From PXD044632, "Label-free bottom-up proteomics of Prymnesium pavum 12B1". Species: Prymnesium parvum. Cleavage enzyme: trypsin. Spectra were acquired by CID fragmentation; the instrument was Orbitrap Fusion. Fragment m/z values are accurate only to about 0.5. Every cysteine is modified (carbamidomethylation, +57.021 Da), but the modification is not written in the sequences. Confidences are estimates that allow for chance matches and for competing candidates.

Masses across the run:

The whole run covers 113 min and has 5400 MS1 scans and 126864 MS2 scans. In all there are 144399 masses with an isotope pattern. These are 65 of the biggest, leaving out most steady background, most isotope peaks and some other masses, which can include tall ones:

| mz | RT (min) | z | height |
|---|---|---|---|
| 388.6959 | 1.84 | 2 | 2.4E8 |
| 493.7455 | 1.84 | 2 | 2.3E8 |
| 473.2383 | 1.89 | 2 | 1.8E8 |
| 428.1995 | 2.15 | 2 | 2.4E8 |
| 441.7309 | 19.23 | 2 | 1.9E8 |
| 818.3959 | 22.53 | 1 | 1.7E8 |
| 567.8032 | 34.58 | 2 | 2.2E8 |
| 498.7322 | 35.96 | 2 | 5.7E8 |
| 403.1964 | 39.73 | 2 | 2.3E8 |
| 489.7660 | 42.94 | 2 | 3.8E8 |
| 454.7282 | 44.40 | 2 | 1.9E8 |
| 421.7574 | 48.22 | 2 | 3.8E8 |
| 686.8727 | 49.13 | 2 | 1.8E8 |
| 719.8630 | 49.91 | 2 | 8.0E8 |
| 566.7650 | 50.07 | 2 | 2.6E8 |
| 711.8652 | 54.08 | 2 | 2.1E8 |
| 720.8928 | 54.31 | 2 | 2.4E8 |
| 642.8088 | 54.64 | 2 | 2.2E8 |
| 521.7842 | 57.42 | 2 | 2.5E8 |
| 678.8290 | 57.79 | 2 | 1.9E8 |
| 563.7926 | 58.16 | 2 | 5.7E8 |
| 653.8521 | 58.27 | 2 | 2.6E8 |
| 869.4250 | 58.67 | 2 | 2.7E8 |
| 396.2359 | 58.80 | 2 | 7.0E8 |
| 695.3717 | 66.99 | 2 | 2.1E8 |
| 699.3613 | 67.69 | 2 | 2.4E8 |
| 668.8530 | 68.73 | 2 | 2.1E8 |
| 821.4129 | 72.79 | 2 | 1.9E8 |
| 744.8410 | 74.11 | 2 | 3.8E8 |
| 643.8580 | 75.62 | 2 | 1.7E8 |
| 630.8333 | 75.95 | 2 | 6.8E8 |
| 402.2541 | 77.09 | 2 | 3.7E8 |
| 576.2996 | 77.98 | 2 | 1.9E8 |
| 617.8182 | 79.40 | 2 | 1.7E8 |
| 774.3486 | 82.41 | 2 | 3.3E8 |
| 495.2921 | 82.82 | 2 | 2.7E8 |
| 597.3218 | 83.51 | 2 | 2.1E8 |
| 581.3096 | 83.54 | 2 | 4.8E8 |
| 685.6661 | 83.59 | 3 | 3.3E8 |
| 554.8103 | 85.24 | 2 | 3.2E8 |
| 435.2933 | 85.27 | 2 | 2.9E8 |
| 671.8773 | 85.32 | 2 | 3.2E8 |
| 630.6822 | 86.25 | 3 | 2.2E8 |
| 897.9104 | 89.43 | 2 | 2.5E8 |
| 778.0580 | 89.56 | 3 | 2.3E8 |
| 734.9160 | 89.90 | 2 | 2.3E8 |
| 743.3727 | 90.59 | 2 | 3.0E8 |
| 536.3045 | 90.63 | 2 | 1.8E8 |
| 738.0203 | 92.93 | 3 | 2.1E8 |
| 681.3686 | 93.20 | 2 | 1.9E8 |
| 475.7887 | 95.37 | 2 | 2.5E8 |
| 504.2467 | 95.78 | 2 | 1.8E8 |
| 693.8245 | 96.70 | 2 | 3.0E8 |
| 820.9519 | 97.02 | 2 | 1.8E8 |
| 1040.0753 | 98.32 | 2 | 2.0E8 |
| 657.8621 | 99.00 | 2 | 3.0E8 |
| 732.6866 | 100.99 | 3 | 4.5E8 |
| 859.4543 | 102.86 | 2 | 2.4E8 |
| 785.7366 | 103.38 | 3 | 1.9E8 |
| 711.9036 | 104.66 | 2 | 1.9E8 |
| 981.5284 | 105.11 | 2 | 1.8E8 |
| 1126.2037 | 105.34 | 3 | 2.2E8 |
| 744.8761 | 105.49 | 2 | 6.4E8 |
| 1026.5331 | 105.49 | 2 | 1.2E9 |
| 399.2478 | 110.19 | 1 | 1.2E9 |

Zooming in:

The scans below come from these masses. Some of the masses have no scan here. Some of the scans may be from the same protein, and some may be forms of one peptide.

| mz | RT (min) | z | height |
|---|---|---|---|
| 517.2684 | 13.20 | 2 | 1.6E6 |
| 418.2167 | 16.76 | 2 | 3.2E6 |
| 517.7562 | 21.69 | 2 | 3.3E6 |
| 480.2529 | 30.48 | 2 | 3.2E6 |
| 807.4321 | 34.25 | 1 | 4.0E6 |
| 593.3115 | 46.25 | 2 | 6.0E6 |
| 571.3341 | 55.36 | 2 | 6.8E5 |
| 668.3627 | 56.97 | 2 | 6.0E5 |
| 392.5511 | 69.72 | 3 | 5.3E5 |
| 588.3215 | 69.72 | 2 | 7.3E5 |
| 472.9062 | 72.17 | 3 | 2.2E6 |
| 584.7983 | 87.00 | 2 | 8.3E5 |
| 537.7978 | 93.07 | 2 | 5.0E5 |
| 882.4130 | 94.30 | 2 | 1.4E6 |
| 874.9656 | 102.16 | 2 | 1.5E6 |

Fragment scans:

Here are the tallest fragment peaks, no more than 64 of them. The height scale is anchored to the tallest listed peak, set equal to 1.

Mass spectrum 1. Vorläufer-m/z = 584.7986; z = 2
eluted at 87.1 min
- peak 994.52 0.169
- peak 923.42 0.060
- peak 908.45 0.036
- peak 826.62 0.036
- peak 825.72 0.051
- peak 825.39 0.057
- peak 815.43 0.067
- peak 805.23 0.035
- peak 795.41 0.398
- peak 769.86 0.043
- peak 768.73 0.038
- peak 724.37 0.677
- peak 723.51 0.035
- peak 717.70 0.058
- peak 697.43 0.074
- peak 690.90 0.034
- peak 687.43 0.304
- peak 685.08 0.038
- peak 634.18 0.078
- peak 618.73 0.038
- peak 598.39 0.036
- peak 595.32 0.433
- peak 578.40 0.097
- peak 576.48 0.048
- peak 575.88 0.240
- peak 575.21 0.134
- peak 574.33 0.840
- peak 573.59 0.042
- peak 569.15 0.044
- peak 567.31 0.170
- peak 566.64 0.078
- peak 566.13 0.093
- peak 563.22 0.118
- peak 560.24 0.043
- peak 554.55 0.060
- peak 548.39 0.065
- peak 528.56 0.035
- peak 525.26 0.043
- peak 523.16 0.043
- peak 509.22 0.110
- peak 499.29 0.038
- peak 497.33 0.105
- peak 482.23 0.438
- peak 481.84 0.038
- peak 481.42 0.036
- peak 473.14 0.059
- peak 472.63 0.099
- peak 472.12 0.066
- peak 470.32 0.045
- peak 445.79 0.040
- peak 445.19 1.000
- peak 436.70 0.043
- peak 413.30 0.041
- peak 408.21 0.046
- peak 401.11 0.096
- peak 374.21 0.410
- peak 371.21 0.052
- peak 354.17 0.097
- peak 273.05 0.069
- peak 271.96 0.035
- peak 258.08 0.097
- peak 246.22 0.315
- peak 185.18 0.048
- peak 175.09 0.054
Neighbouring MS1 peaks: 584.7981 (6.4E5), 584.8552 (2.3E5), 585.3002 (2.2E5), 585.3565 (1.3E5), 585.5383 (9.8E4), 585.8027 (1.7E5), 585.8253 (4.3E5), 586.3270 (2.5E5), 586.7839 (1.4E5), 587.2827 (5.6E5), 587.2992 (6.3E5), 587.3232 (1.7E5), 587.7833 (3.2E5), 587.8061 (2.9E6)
Interpretation: (-17.03)-QLEQLEAQAR
Assignment confidence: almost certain, 99%
Annotation: {"y1": 175.09, "y2": 246.22, "b3": 354.17, "y3": 374.21, "y7++": 408.21, "y4": 445.19, "y8++": 472.63, "b4": 482.23, "a5": 567.31, "y5": 574.33, "y5 isotope": 575.21, "p-H2O++": 575.88, "b5-NH3": 578.40, "b5": 595.32, "y6": 687.43, "b6": 724.37, "b7": 795.41, "y7": 815.43, "b8": 923.42, "b9": 994.52}

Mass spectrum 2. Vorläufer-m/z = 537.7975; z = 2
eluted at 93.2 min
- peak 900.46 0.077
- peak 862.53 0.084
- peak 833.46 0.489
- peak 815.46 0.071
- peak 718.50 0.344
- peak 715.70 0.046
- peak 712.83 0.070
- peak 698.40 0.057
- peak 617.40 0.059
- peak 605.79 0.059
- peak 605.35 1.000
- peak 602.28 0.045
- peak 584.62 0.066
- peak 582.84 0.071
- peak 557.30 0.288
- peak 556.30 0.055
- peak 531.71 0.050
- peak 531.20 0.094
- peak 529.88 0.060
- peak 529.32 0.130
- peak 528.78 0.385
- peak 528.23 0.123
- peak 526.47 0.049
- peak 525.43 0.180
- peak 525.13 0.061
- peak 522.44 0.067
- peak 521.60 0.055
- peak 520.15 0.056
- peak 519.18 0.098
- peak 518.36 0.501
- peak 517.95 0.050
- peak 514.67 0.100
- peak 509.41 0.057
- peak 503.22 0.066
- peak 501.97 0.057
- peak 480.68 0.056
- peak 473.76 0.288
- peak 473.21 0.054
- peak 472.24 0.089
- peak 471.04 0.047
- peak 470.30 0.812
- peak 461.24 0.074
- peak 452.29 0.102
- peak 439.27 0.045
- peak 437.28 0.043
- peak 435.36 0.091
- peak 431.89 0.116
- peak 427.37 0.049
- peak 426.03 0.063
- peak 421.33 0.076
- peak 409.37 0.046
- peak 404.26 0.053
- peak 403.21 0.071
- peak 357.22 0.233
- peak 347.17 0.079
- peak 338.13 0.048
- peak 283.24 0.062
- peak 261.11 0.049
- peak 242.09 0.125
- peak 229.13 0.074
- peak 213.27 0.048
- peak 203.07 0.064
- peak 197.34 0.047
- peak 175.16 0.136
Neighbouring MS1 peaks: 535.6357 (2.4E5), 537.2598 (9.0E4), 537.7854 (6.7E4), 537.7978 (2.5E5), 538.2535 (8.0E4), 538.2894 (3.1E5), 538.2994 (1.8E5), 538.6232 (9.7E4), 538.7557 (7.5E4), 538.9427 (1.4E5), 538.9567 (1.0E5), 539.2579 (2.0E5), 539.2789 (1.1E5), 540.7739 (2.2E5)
Interpretation: GALDLSPFVR
Assignment confidence: almost certain, 99%
Annotation: {"y1": 175.16, "b3": 242.09, "b4": 357.22, "y3": 421.33, "b5-H2O": 452.29, "b5": 470.30, "y8++": 473.76, "y4": 518.36, "y4 isotope": 519.18, "p-H2O++": 528.78, "b6": 557.30, "y5": 605.35, "y6": 718.50, "y7-H2O": 815.46, "y7": 833.46, "b9": 900.46}

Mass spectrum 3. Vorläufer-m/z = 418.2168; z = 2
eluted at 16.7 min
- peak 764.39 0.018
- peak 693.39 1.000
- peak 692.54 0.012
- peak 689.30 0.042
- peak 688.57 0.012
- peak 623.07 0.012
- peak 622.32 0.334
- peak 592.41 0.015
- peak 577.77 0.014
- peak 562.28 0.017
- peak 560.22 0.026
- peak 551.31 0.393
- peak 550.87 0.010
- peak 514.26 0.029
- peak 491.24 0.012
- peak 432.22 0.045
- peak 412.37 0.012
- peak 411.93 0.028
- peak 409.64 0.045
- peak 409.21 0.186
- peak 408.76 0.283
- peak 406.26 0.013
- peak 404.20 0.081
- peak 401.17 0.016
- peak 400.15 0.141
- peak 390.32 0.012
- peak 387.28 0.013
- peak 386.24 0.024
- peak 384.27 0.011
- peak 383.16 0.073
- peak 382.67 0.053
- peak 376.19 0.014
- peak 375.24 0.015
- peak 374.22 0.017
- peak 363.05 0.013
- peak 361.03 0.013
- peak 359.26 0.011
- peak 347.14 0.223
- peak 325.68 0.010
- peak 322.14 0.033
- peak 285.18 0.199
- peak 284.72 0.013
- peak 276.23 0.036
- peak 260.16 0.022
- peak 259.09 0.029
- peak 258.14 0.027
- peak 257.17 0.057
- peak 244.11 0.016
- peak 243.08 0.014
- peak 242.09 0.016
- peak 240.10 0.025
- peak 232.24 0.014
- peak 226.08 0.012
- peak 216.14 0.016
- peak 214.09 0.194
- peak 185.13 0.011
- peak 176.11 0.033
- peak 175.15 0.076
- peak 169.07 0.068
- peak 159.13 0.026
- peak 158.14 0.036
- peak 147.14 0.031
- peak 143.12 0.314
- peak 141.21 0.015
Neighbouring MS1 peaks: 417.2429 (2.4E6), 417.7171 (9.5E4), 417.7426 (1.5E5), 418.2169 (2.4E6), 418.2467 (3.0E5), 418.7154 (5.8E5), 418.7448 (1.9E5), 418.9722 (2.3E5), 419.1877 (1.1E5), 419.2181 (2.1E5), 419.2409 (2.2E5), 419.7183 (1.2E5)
Interpretation: AAAAFQEK
Assignment confidence: almost certain, 99%
Annotation: {"b2": 143.12, "y1": 147.14, "b3": 214.09, "a4": 257.17, "y2-NH3": 259.09, "y2": 276.23, "b4": 285.18, "y6++": 347.14, "y3-H2O": 386.24, "y3": 404.20, "p-H2O++": 409.21, "b5": 432.22, "y4": 551.31, "b6": 560.22, "y5": 622.32, "b7": 689.30, "y6": 693.39}

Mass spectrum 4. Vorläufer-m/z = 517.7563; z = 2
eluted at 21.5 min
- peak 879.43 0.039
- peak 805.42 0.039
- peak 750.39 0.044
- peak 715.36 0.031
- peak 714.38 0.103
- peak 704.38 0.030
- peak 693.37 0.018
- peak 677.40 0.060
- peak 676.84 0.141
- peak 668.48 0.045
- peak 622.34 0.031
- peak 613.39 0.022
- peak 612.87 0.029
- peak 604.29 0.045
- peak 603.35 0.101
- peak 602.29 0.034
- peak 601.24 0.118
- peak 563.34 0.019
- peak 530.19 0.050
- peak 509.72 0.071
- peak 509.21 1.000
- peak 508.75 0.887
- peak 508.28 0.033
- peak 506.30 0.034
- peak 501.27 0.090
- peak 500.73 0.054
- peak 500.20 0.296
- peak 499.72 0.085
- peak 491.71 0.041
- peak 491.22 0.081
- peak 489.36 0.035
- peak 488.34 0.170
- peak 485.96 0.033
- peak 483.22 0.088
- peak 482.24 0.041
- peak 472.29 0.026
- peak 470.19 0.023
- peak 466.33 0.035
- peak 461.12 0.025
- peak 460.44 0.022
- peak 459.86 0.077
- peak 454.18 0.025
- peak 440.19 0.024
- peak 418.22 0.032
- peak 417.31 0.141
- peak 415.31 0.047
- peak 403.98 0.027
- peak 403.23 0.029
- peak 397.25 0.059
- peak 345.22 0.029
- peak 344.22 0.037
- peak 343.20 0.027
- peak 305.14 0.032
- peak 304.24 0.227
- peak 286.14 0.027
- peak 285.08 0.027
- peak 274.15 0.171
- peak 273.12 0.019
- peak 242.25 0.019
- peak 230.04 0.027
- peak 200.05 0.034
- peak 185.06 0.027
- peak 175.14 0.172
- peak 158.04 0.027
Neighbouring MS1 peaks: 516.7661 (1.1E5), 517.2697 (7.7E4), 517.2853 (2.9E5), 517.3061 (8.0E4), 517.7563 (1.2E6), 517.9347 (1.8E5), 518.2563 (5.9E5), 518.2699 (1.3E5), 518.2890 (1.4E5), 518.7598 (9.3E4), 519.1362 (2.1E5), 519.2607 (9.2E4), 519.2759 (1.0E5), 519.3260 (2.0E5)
Interpretation: QTTTDAIER
Assignment confidence: almost certain, 99%
Annotation: {"y1": 175.14, "y2": 304.24, "y7++": 403.23, "b4-NH3": 415.31, "y3": 417.31, "y3 isotope": 418.22, "y4": 488.34, "y4 isotope": 489.36, "p-H2O++": 509.21, "b5-NH3": 530.19, "b6-NH3": 601.24, "b6-NH3 isotope": 602.29, "y5": 603.35, "y5 isotope": 604.29, "y6": 704.38, "b7-NH3": 714.38, "b7-NH3 isotope": 715.36, "y7": 805.42}

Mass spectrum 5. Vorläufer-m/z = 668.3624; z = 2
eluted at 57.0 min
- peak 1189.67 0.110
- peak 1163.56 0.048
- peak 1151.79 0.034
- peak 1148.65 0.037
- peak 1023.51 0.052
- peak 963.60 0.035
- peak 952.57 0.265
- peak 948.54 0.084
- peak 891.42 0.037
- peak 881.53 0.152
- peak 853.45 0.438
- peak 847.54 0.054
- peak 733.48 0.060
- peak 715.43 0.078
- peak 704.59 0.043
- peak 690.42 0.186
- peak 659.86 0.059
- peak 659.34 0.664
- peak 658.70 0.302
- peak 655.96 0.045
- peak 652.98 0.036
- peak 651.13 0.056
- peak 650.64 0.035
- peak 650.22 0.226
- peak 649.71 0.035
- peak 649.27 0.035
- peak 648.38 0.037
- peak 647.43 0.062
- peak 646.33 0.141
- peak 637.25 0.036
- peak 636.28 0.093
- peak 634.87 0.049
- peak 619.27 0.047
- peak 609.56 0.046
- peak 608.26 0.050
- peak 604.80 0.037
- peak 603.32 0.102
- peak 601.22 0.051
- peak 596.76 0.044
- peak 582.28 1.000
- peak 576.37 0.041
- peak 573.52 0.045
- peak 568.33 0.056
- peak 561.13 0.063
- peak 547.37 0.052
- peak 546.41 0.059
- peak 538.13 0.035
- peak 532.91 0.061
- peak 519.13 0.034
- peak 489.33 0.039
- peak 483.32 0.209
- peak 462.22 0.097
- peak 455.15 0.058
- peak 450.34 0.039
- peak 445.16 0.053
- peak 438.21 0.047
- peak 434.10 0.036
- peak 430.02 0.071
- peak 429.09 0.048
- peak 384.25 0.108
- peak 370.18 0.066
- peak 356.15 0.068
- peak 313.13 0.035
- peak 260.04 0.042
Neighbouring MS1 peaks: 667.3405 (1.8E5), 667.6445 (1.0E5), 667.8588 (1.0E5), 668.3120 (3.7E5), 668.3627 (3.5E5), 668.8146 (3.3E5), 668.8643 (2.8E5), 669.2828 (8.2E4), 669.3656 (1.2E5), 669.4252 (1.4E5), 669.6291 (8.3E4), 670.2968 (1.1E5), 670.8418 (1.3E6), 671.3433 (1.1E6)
Interpretation: LAAGAVYSGGTQLK
Assignment confidence: almost certain, 99%
Annotation: {"b4": 313.13, "b5": 384.25, "b6": 483.32, "y4": 489.33, "y5": 546.41, "y12++": 576.37, "y6": 603.32, "b7": 646.33, "b7 isotope": 647.43, "p-H2O++": 659.34, "y7": 690.42, "b8-H2O": 715.43, "b8": 733.48, "b10": 847.54, "y8": 853.45, "b11": 948.54, "y9": 952.57, "y10": 1023.51, "b13": 1189.67}

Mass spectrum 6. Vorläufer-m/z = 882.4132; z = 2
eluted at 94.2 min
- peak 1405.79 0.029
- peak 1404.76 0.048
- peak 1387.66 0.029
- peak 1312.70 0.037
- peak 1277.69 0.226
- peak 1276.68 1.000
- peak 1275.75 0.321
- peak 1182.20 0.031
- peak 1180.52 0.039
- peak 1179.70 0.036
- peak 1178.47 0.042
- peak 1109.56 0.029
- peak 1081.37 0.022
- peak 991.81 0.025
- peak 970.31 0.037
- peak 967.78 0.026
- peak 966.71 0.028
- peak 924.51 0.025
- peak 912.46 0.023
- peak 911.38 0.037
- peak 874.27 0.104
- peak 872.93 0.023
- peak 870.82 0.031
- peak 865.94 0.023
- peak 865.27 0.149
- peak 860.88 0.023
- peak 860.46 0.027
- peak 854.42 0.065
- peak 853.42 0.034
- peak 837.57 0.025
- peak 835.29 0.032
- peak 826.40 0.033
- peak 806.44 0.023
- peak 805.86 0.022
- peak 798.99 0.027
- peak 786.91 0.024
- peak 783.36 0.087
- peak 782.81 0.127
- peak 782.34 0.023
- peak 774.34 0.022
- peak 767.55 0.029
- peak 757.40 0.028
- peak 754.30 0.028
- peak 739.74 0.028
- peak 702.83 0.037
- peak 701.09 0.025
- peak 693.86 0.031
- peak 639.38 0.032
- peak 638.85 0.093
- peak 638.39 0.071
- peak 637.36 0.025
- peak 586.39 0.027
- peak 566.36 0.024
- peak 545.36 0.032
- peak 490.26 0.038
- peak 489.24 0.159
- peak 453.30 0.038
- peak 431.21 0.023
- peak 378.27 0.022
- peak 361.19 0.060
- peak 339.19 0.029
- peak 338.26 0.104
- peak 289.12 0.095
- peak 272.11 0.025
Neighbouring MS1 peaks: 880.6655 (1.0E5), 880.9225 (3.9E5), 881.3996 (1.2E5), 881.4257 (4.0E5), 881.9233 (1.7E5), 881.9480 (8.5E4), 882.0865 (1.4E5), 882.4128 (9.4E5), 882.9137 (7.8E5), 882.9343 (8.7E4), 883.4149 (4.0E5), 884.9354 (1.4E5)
Interpretation: SLCQPPDLSEALDYR
Assignment confidence: almost certain, 99%
Annotation: {"y2": 338.26, "b3": 361.19, "y3": 453.30, "b4": 489.24, "b4 isotope": 490.26, "y4": 566.36, "b5": 586.39, "y5": 637.36, "y11++": 638.39, "y13++": 782.81, "y7": 853.42, "p-NH3++": 874.27, "b8": 911.38, "b8 isotope": 912.46, "b10-H2O": 1109.56, "y10": 1178.47, "b11-H2O": 1180.52, "y11": 1275.75}

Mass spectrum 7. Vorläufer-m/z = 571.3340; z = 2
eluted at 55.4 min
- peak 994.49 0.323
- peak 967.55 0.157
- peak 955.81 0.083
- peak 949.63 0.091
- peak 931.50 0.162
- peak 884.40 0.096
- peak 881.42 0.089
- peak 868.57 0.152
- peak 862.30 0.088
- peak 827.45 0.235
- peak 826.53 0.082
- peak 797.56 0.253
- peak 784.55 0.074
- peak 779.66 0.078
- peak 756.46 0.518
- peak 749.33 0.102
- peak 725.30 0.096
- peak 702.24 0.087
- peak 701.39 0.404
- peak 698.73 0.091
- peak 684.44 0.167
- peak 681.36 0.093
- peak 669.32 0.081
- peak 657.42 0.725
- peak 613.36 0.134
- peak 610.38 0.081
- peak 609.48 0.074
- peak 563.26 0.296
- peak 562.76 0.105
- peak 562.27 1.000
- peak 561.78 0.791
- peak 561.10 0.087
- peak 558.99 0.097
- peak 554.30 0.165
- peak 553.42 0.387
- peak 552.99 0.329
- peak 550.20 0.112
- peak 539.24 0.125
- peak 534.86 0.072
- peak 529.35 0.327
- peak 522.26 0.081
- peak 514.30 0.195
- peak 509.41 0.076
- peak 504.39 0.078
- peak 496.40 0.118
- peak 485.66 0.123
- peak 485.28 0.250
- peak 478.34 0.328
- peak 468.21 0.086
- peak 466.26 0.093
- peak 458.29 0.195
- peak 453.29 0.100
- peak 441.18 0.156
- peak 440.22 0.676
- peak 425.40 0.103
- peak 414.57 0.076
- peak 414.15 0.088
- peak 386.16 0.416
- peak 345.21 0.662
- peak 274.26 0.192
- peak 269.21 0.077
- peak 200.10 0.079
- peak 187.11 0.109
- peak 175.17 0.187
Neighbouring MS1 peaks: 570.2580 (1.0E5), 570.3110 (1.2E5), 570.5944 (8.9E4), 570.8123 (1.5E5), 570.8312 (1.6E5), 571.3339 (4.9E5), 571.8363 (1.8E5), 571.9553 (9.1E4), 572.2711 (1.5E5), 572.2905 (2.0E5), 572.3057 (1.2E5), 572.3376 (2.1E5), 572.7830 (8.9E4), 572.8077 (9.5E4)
Interpretation: VSAQVQALAVR
Assignment confidence: almost certain, 99%
Annotation: {"y1": 175.17, "b2": 187.11, "y2": 274.26, "y3": 345.21, "b4": 386.16, "y4-H2O": 440.22, "y4-H2O isotope": 441.18, "y4": 458.29, "b5-NH3": 468.21, "y9++": 478.34, "b5": 485.28, "y5": 529.35, "p-H2O++": 562.27, "b6": 613.36, "y6": 657.42, "b7": 684.44, "y7": 756.46, "b8": 797.56, "b9": 868.57, "y8": 884.40, "b10-H2O": 949.63, "b10": 967.55}

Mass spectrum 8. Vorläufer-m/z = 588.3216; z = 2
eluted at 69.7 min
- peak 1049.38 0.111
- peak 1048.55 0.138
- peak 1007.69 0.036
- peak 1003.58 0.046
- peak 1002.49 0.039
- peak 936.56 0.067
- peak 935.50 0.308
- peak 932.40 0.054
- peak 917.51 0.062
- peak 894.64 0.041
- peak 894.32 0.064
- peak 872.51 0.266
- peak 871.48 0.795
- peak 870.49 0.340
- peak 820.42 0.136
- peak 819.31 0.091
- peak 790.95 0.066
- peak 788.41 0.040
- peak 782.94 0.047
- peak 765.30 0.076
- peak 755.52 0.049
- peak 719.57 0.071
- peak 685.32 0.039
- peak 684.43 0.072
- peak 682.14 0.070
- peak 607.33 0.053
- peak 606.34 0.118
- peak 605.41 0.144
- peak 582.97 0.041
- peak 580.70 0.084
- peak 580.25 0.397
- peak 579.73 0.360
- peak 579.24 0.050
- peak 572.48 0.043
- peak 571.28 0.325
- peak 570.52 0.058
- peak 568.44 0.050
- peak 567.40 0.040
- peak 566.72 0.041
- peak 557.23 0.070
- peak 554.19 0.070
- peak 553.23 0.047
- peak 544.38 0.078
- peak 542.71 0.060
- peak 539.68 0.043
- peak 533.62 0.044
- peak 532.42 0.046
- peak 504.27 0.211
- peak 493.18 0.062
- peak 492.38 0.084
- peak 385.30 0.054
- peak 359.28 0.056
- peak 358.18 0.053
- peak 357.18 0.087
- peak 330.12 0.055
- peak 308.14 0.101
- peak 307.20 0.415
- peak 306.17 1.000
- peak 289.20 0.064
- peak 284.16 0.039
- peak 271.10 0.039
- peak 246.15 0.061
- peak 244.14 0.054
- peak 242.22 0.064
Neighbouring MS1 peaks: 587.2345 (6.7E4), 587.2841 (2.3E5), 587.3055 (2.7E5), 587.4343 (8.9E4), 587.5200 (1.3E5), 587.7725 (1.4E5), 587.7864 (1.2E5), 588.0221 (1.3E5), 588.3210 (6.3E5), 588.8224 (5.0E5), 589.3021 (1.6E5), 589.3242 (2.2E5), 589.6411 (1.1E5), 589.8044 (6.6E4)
Interpretation: KIDTILADMR
Assignment confidence: almost certain, 99%
Annotation: {"b2": 242.22, "y2-NH3": 289.20, "y2": 306.17, "b3": 357.18, "y4 or b9-H2O++": 492.38, "b5": 571.28, "b5 isotope": 572.48, "p-H2O++": 579.73, "p-NH3++": 580.25, "y5": 605.41, "b6": 684.43, "b6 isotope": 685.32, "b7": 755.52, "y7": 819.31, "b8": 870.49, "y8-NH3": 917.51}

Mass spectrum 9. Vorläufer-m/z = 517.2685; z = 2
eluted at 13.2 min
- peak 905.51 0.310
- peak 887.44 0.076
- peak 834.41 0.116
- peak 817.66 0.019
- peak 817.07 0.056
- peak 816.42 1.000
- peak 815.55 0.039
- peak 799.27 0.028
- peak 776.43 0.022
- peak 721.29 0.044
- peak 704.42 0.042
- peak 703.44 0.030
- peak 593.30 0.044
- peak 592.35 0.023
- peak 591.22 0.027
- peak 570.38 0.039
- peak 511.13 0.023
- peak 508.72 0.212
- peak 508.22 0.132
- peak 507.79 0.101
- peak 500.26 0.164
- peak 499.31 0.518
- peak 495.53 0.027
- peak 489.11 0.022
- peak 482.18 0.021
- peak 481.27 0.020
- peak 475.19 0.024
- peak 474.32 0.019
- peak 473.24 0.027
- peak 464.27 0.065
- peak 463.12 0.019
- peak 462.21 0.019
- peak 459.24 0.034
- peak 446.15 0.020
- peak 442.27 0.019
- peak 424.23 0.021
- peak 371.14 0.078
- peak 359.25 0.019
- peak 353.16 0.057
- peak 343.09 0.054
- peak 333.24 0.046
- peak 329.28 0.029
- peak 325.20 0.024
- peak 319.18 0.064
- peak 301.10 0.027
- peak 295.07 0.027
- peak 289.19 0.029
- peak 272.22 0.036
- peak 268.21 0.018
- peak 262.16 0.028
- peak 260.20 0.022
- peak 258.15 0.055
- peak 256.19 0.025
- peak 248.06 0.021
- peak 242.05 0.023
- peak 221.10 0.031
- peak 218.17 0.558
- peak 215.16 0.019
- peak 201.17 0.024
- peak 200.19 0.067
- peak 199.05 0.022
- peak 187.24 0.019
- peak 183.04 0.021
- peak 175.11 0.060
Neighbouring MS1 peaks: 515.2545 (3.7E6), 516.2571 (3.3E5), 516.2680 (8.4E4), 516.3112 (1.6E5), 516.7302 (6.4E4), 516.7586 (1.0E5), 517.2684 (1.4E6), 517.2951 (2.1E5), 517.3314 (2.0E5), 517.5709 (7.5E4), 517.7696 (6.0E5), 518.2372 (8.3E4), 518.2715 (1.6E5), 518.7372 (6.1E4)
Interpretation: KAIQEMDAK
Assignment confidence: almost certain, 99%
Annotation: {"y2": 218.17, "y3": 333.24, "b4-NH3": 424.23, "y4": 464.27, "p-H2O++": 508.22, "b5": 570.38, "y5": 593.30, "y6-H2O": 703.44, "y6-NH3": 704.42, "y6": 721.29, "b7": 816.42, "y7": 834.41, "y8": 905.51}

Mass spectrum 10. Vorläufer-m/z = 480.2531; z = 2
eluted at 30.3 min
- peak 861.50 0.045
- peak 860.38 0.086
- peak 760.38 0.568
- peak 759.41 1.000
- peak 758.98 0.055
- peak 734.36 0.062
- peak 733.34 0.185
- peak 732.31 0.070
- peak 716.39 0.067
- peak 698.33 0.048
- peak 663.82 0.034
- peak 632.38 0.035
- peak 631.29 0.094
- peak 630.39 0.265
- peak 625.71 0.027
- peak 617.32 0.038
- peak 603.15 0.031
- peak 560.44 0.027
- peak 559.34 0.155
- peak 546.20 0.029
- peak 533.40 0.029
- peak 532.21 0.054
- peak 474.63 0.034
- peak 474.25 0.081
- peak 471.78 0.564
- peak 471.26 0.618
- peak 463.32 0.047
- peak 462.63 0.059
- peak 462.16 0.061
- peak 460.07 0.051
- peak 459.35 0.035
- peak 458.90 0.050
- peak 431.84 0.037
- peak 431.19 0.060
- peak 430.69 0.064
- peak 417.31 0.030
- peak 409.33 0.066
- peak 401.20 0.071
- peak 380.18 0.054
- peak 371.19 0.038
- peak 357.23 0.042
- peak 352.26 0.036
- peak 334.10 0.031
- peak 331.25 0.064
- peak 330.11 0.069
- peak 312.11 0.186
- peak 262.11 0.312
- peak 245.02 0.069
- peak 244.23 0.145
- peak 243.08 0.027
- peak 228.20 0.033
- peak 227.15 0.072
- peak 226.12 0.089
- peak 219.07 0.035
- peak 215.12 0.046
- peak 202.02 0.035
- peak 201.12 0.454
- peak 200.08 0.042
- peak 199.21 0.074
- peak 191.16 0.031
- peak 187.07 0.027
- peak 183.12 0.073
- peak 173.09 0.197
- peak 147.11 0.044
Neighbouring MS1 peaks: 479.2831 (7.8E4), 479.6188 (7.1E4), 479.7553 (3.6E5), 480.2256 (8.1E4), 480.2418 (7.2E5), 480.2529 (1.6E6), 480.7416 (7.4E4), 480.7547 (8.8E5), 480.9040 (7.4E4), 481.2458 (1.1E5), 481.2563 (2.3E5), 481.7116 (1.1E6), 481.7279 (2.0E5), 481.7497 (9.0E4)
Interpretation: VTEASDLPK
Assignment confidence: almost certain, 99%
Annotation: {"y1": 147.11, "a2": 173.09, "b2-H2O": 183.12, "b2": 201.12, "y2-H2O": 226.12, "y2": 244.23, "b3-H2O": 312.11, "b3": 330.11, "y3": 357.23, "b4": 401.20, "p-H2O++": 471.26, "y5": 559.34, "y5 isotope": 560.44, "y6": 630.39, "y6 isotope": 631.29, "b7-H2O": 698.33, "b7": 716.39, "y7": 759.41, "y7 isotope": 760.38, "y8": 860.38, "y8 isotope": 861.50}

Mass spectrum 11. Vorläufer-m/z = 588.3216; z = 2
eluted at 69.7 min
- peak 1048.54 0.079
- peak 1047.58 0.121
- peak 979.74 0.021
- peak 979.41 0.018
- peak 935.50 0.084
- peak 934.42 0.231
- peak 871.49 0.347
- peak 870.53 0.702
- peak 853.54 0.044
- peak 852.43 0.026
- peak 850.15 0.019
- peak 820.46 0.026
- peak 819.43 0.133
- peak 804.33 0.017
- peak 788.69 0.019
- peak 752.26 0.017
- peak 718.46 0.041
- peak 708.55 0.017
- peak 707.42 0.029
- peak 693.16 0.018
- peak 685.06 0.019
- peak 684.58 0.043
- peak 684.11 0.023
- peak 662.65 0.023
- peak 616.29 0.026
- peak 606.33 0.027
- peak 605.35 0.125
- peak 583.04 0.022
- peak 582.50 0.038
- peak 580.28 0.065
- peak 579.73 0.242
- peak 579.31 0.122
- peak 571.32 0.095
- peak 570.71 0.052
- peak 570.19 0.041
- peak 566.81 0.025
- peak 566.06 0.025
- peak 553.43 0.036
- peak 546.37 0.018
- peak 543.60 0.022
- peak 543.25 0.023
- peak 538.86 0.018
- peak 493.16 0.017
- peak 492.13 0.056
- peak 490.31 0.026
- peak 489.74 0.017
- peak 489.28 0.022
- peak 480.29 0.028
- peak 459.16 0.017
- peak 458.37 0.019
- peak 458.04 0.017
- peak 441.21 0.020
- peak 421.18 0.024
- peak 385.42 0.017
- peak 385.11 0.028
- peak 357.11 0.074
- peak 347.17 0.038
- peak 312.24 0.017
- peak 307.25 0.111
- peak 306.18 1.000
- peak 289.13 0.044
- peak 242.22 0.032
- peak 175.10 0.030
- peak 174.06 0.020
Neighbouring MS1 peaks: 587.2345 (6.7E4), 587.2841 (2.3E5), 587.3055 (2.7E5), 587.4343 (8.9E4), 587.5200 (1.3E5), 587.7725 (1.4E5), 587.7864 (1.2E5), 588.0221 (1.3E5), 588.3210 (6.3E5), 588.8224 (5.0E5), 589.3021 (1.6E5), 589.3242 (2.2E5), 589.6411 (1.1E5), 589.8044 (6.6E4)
The same precursor as scan 8 and at about the same time. Recurring here: that scan's b2, b3, b5, b6, b8, y2, y5 and y7.
Interpretation: KIDTILADMR
Assignment confidence: almost certain, 99%
Annotation: {"y1": 175.10, "b2": 242.22, "y2-NH3": 289.13, "y2": 306.18, "b3": 357.11, "y3": 421.18, "b4-NH3": 441.21, "y4": 492.13, "y4 isotope": 493.16, "b5-H2O": 553.43, "b5": 571.32, "p-H2O++": 579.31, "y5": 605.35, "y5 isotope": 606.33, "b6": 684.58, "y6": 718.46, "y7": 819.43, "y7 isotope": 820.46, "b8-H2O": 852.43, "b8-NH3": 853.54, "b8": 870.53, "b8 isotope": 871.49, "y8": 934.42, "y8 isotope": 935.50, "y9": 1047.58, "y9 isotope": 1048.54}

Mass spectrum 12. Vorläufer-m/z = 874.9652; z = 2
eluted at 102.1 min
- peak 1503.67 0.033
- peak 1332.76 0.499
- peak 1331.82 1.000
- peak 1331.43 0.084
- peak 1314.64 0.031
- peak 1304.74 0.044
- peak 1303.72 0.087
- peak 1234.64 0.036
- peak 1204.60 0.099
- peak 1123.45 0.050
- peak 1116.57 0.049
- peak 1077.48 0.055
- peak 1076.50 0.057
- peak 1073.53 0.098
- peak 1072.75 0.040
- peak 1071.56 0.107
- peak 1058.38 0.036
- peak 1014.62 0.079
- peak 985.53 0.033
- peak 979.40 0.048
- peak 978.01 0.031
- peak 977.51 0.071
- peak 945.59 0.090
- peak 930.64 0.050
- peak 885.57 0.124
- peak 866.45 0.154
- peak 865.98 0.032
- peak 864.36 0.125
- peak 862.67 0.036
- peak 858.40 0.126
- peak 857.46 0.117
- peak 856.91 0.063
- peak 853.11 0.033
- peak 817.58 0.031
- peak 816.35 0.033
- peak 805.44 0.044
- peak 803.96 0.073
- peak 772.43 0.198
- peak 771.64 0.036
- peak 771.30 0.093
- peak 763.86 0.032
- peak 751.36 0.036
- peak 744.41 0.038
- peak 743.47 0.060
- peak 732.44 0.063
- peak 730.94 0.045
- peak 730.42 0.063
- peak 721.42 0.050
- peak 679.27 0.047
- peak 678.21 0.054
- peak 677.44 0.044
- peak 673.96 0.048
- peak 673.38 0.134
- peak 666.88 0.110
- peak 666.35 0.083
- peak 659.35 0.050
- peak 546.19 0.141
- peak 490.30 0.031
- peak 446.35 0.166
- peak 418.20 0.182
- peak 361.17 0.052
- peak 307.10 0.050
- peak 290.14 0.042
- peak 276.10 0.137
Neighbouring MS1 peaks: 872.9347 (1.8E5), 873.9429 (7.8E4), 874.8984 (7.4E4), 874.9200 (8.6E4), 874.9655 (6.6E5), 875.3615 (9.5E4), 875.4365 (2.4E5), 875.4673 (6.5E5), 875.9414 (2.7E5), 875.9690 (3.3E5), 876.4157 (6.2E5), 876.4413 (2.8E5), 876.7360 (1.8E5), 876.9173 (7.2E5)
Interpretation: AAFQPYGEIVNITVAR
Assignment confidence: almost certain, 99%
Annotation: {"b3": 290.14, "b4": 418.20, "y4": 446.35, "y12++": 666.35, "y6": 673.38, "b6": 678.21, "y13++": 730.42, "y7": 772.43, "y14++": 803.96, "b8": 864.36, "p-H2O++": 865.98, "y8": 885.57, "b9": 977.51, "y9": 1014.62, "y10": 1071.56, "y10 isotope": 1072.75, "b10": 1076.50, "y11": 1234.64, "b12": 1303.72, "b12 isotope": 1304.74, "y12-NH3": 1314.64, "y12": 1331.82, "y12 isotope": 1332.76, "b14": 1503.67}

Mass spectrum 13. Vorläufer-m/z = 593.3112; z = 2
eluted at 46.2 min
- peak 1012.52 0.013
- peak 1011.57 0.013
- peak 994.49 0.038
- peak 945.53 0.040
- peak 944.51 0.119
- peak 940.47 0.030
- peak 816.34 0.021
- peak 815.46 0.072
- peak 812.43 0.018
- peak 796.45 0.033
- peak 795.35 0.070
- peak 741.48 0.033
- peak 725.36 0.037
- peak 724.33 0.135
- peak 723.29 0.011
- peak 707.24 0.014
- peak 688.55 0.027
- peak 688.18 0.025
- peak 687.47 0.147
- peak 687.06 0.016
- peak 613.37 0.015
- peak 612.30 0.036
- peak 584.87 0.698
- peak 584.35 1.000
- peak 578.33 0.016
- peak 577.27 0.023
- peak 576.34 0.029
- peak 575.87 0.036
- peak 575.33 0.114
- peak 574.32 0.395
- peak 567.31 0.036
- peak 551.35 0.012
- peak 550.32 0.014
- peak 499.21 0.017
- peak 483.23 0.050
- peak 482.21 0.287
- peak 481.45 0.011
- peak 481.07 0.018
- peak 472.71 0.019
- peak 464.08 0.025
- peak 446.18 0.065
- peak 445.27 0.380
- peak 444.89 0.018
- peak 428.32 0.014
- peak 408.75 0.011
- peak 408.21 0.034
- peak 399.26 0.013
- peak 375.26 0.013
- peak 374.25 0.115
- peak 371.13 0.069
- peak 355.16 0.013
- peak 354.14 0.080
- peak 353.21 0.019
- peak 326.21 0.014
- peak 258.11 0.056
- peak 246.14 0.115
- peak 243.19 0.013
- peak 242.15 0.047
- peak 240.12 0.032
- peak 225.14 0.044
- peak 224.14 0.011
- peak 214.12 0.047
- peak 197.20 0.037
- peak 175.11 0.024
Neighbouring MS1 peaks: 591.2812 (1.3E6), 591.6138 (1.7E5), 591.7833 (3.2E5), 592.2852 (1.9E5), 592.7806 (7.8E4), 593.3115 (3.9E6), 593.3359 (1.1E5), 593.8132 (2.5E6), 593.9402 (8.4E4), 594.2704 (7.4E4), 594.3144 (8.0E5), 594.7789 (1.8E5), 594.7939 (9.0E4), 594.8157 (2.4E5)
Relative to scan 1, the neutral mass is about 17.03 Da heavier. Shared peaks include scan 1's y1, y2, y3, y4, y5, y6, y7 and y7++. Moved by the same mass: that scan's b3 to 371.13, b5 to 612.30, b6 to 741.48, b7 to 812.43, b8 to 940.47.
Interpretation: QLEQLEAQAR
Assignment confidence: almost certain, 99%
Annotation: {"y1": 175.11, "a2": 214.12, "b2-NH3": 225.14, "b2": 242.15, "y2": 246.14, "b3-NH3": 354.14, "b3-NH3 isotope": 355.16, "b3": 371.13, "y3": 374.25, "y3 isotope": 375.26, "y7++": 408.21, "y4": 445.27, "y4 isotope": 446.18, "b4-NH3": 482.21, "b4-NH3 isotope": 483.23, "y5": 574.32, "y5 isotope": 575.33, "p-H2O++": 584.35, "b5": 612.30, "b5 isotope": 613.37, "y6": 687.47, "b6-NH3": 724.33, "b6-NH3 isotope": 725.36, "b6": 741.48, "b7-NH3": 795.35, "b7-NH3 isotope": 796.45, "b7": 812.43, "y7": 815.46, "y7 isotope": 816.34, "b8": 940.47, "y8": 944.51, "y8 isotope": 945.53, "b9-NH3": 994.49, "b9": 1011.57}

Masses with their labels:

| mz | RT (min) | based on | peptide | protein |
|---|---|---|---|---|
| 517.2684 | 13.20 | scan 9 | KAIQEMDAK | CSC1/OSCA1-like cytosolic domain-containing protein (A0AB34IPL9) |
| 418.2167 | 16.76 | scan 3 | AAAAFQEK | CSC1/OSCA1-like cytosolic domain-containing protein (A0AB34IPL9) |
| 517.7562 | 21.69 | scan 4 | QTTTDAIER | CSC1/OSCA1-like cytosolic domain-containing protein (A0AB34IPL9) |
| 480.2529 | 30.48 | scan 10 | VTEASDLPK | CSC1/OSCA1-like cytosolic domain-containing protein (A0AB34IPL9) |
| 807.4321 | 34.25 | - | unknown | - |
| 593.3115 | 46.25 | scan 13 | QLEQLEAQAR | CSC1/OSCA1-like cytosolic domain-containing protein (A0AB34IPL9) |
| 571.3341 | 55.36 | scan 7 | VSAQVQALAVR | CSC1/OSCA1-like cytosolic domain-containing protein (A0AB34IPL9) |
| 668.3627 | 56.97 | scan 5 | LAAGAVYSGGTQLK | Protein NLRC3 (A0AB34J296) |
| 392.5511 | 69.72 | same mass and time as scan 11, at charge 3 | KIDTILADMR | CSC1/OSCA1-like cytosolic domain-containing protein (A0AB34IPL9) |
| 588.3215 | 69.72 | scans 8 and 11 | KIDTILADMR | CSC1/OSCA1-like cytosolic domain-containing protein (A0AB34IPL9) |
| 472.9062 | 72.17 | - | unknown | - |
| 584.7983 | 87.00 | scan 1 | (-17.03)-QLEQLEAQAR | CSC1/OSCA1-like cytosolic domain-containing protein (A0AB34IPL9) |
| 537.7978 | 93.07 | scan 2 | GALDLSPFVR | Protein NLRC3 (A0AB34J296) |
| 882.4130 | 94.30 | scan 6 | SLCQPPDLSEALDYR | CSC1/OSCA1-like cytosolic domain-containing protein (A0AB34IPL9) |
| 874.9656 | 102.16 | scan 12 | AAFQPYGEIVNITVAR | CSC1/OSCA1-like cytosolic domain-containing protein (A0AB34IPL9) |

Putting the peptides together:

- Scans 1, 3, 4, 6, 7, 8, 9, 10, 11, 12 and 13: 9 peptides of CSC1/OSCA1-like cytosolic domain-containing protein (AB1Y20_010460, A0AB34IPL9). These scans cover residues 98-112, 250-258, 265-300, 337-344, 349-357, 373-381 and 495-505 of its 855 residues.
- Scans 2 and 5: 2 peptides of Protein NLRC3 (AB1Y20_006308, A0AB34J296). These scans cover residues 151-164 and 279-288 of its 1505 residues.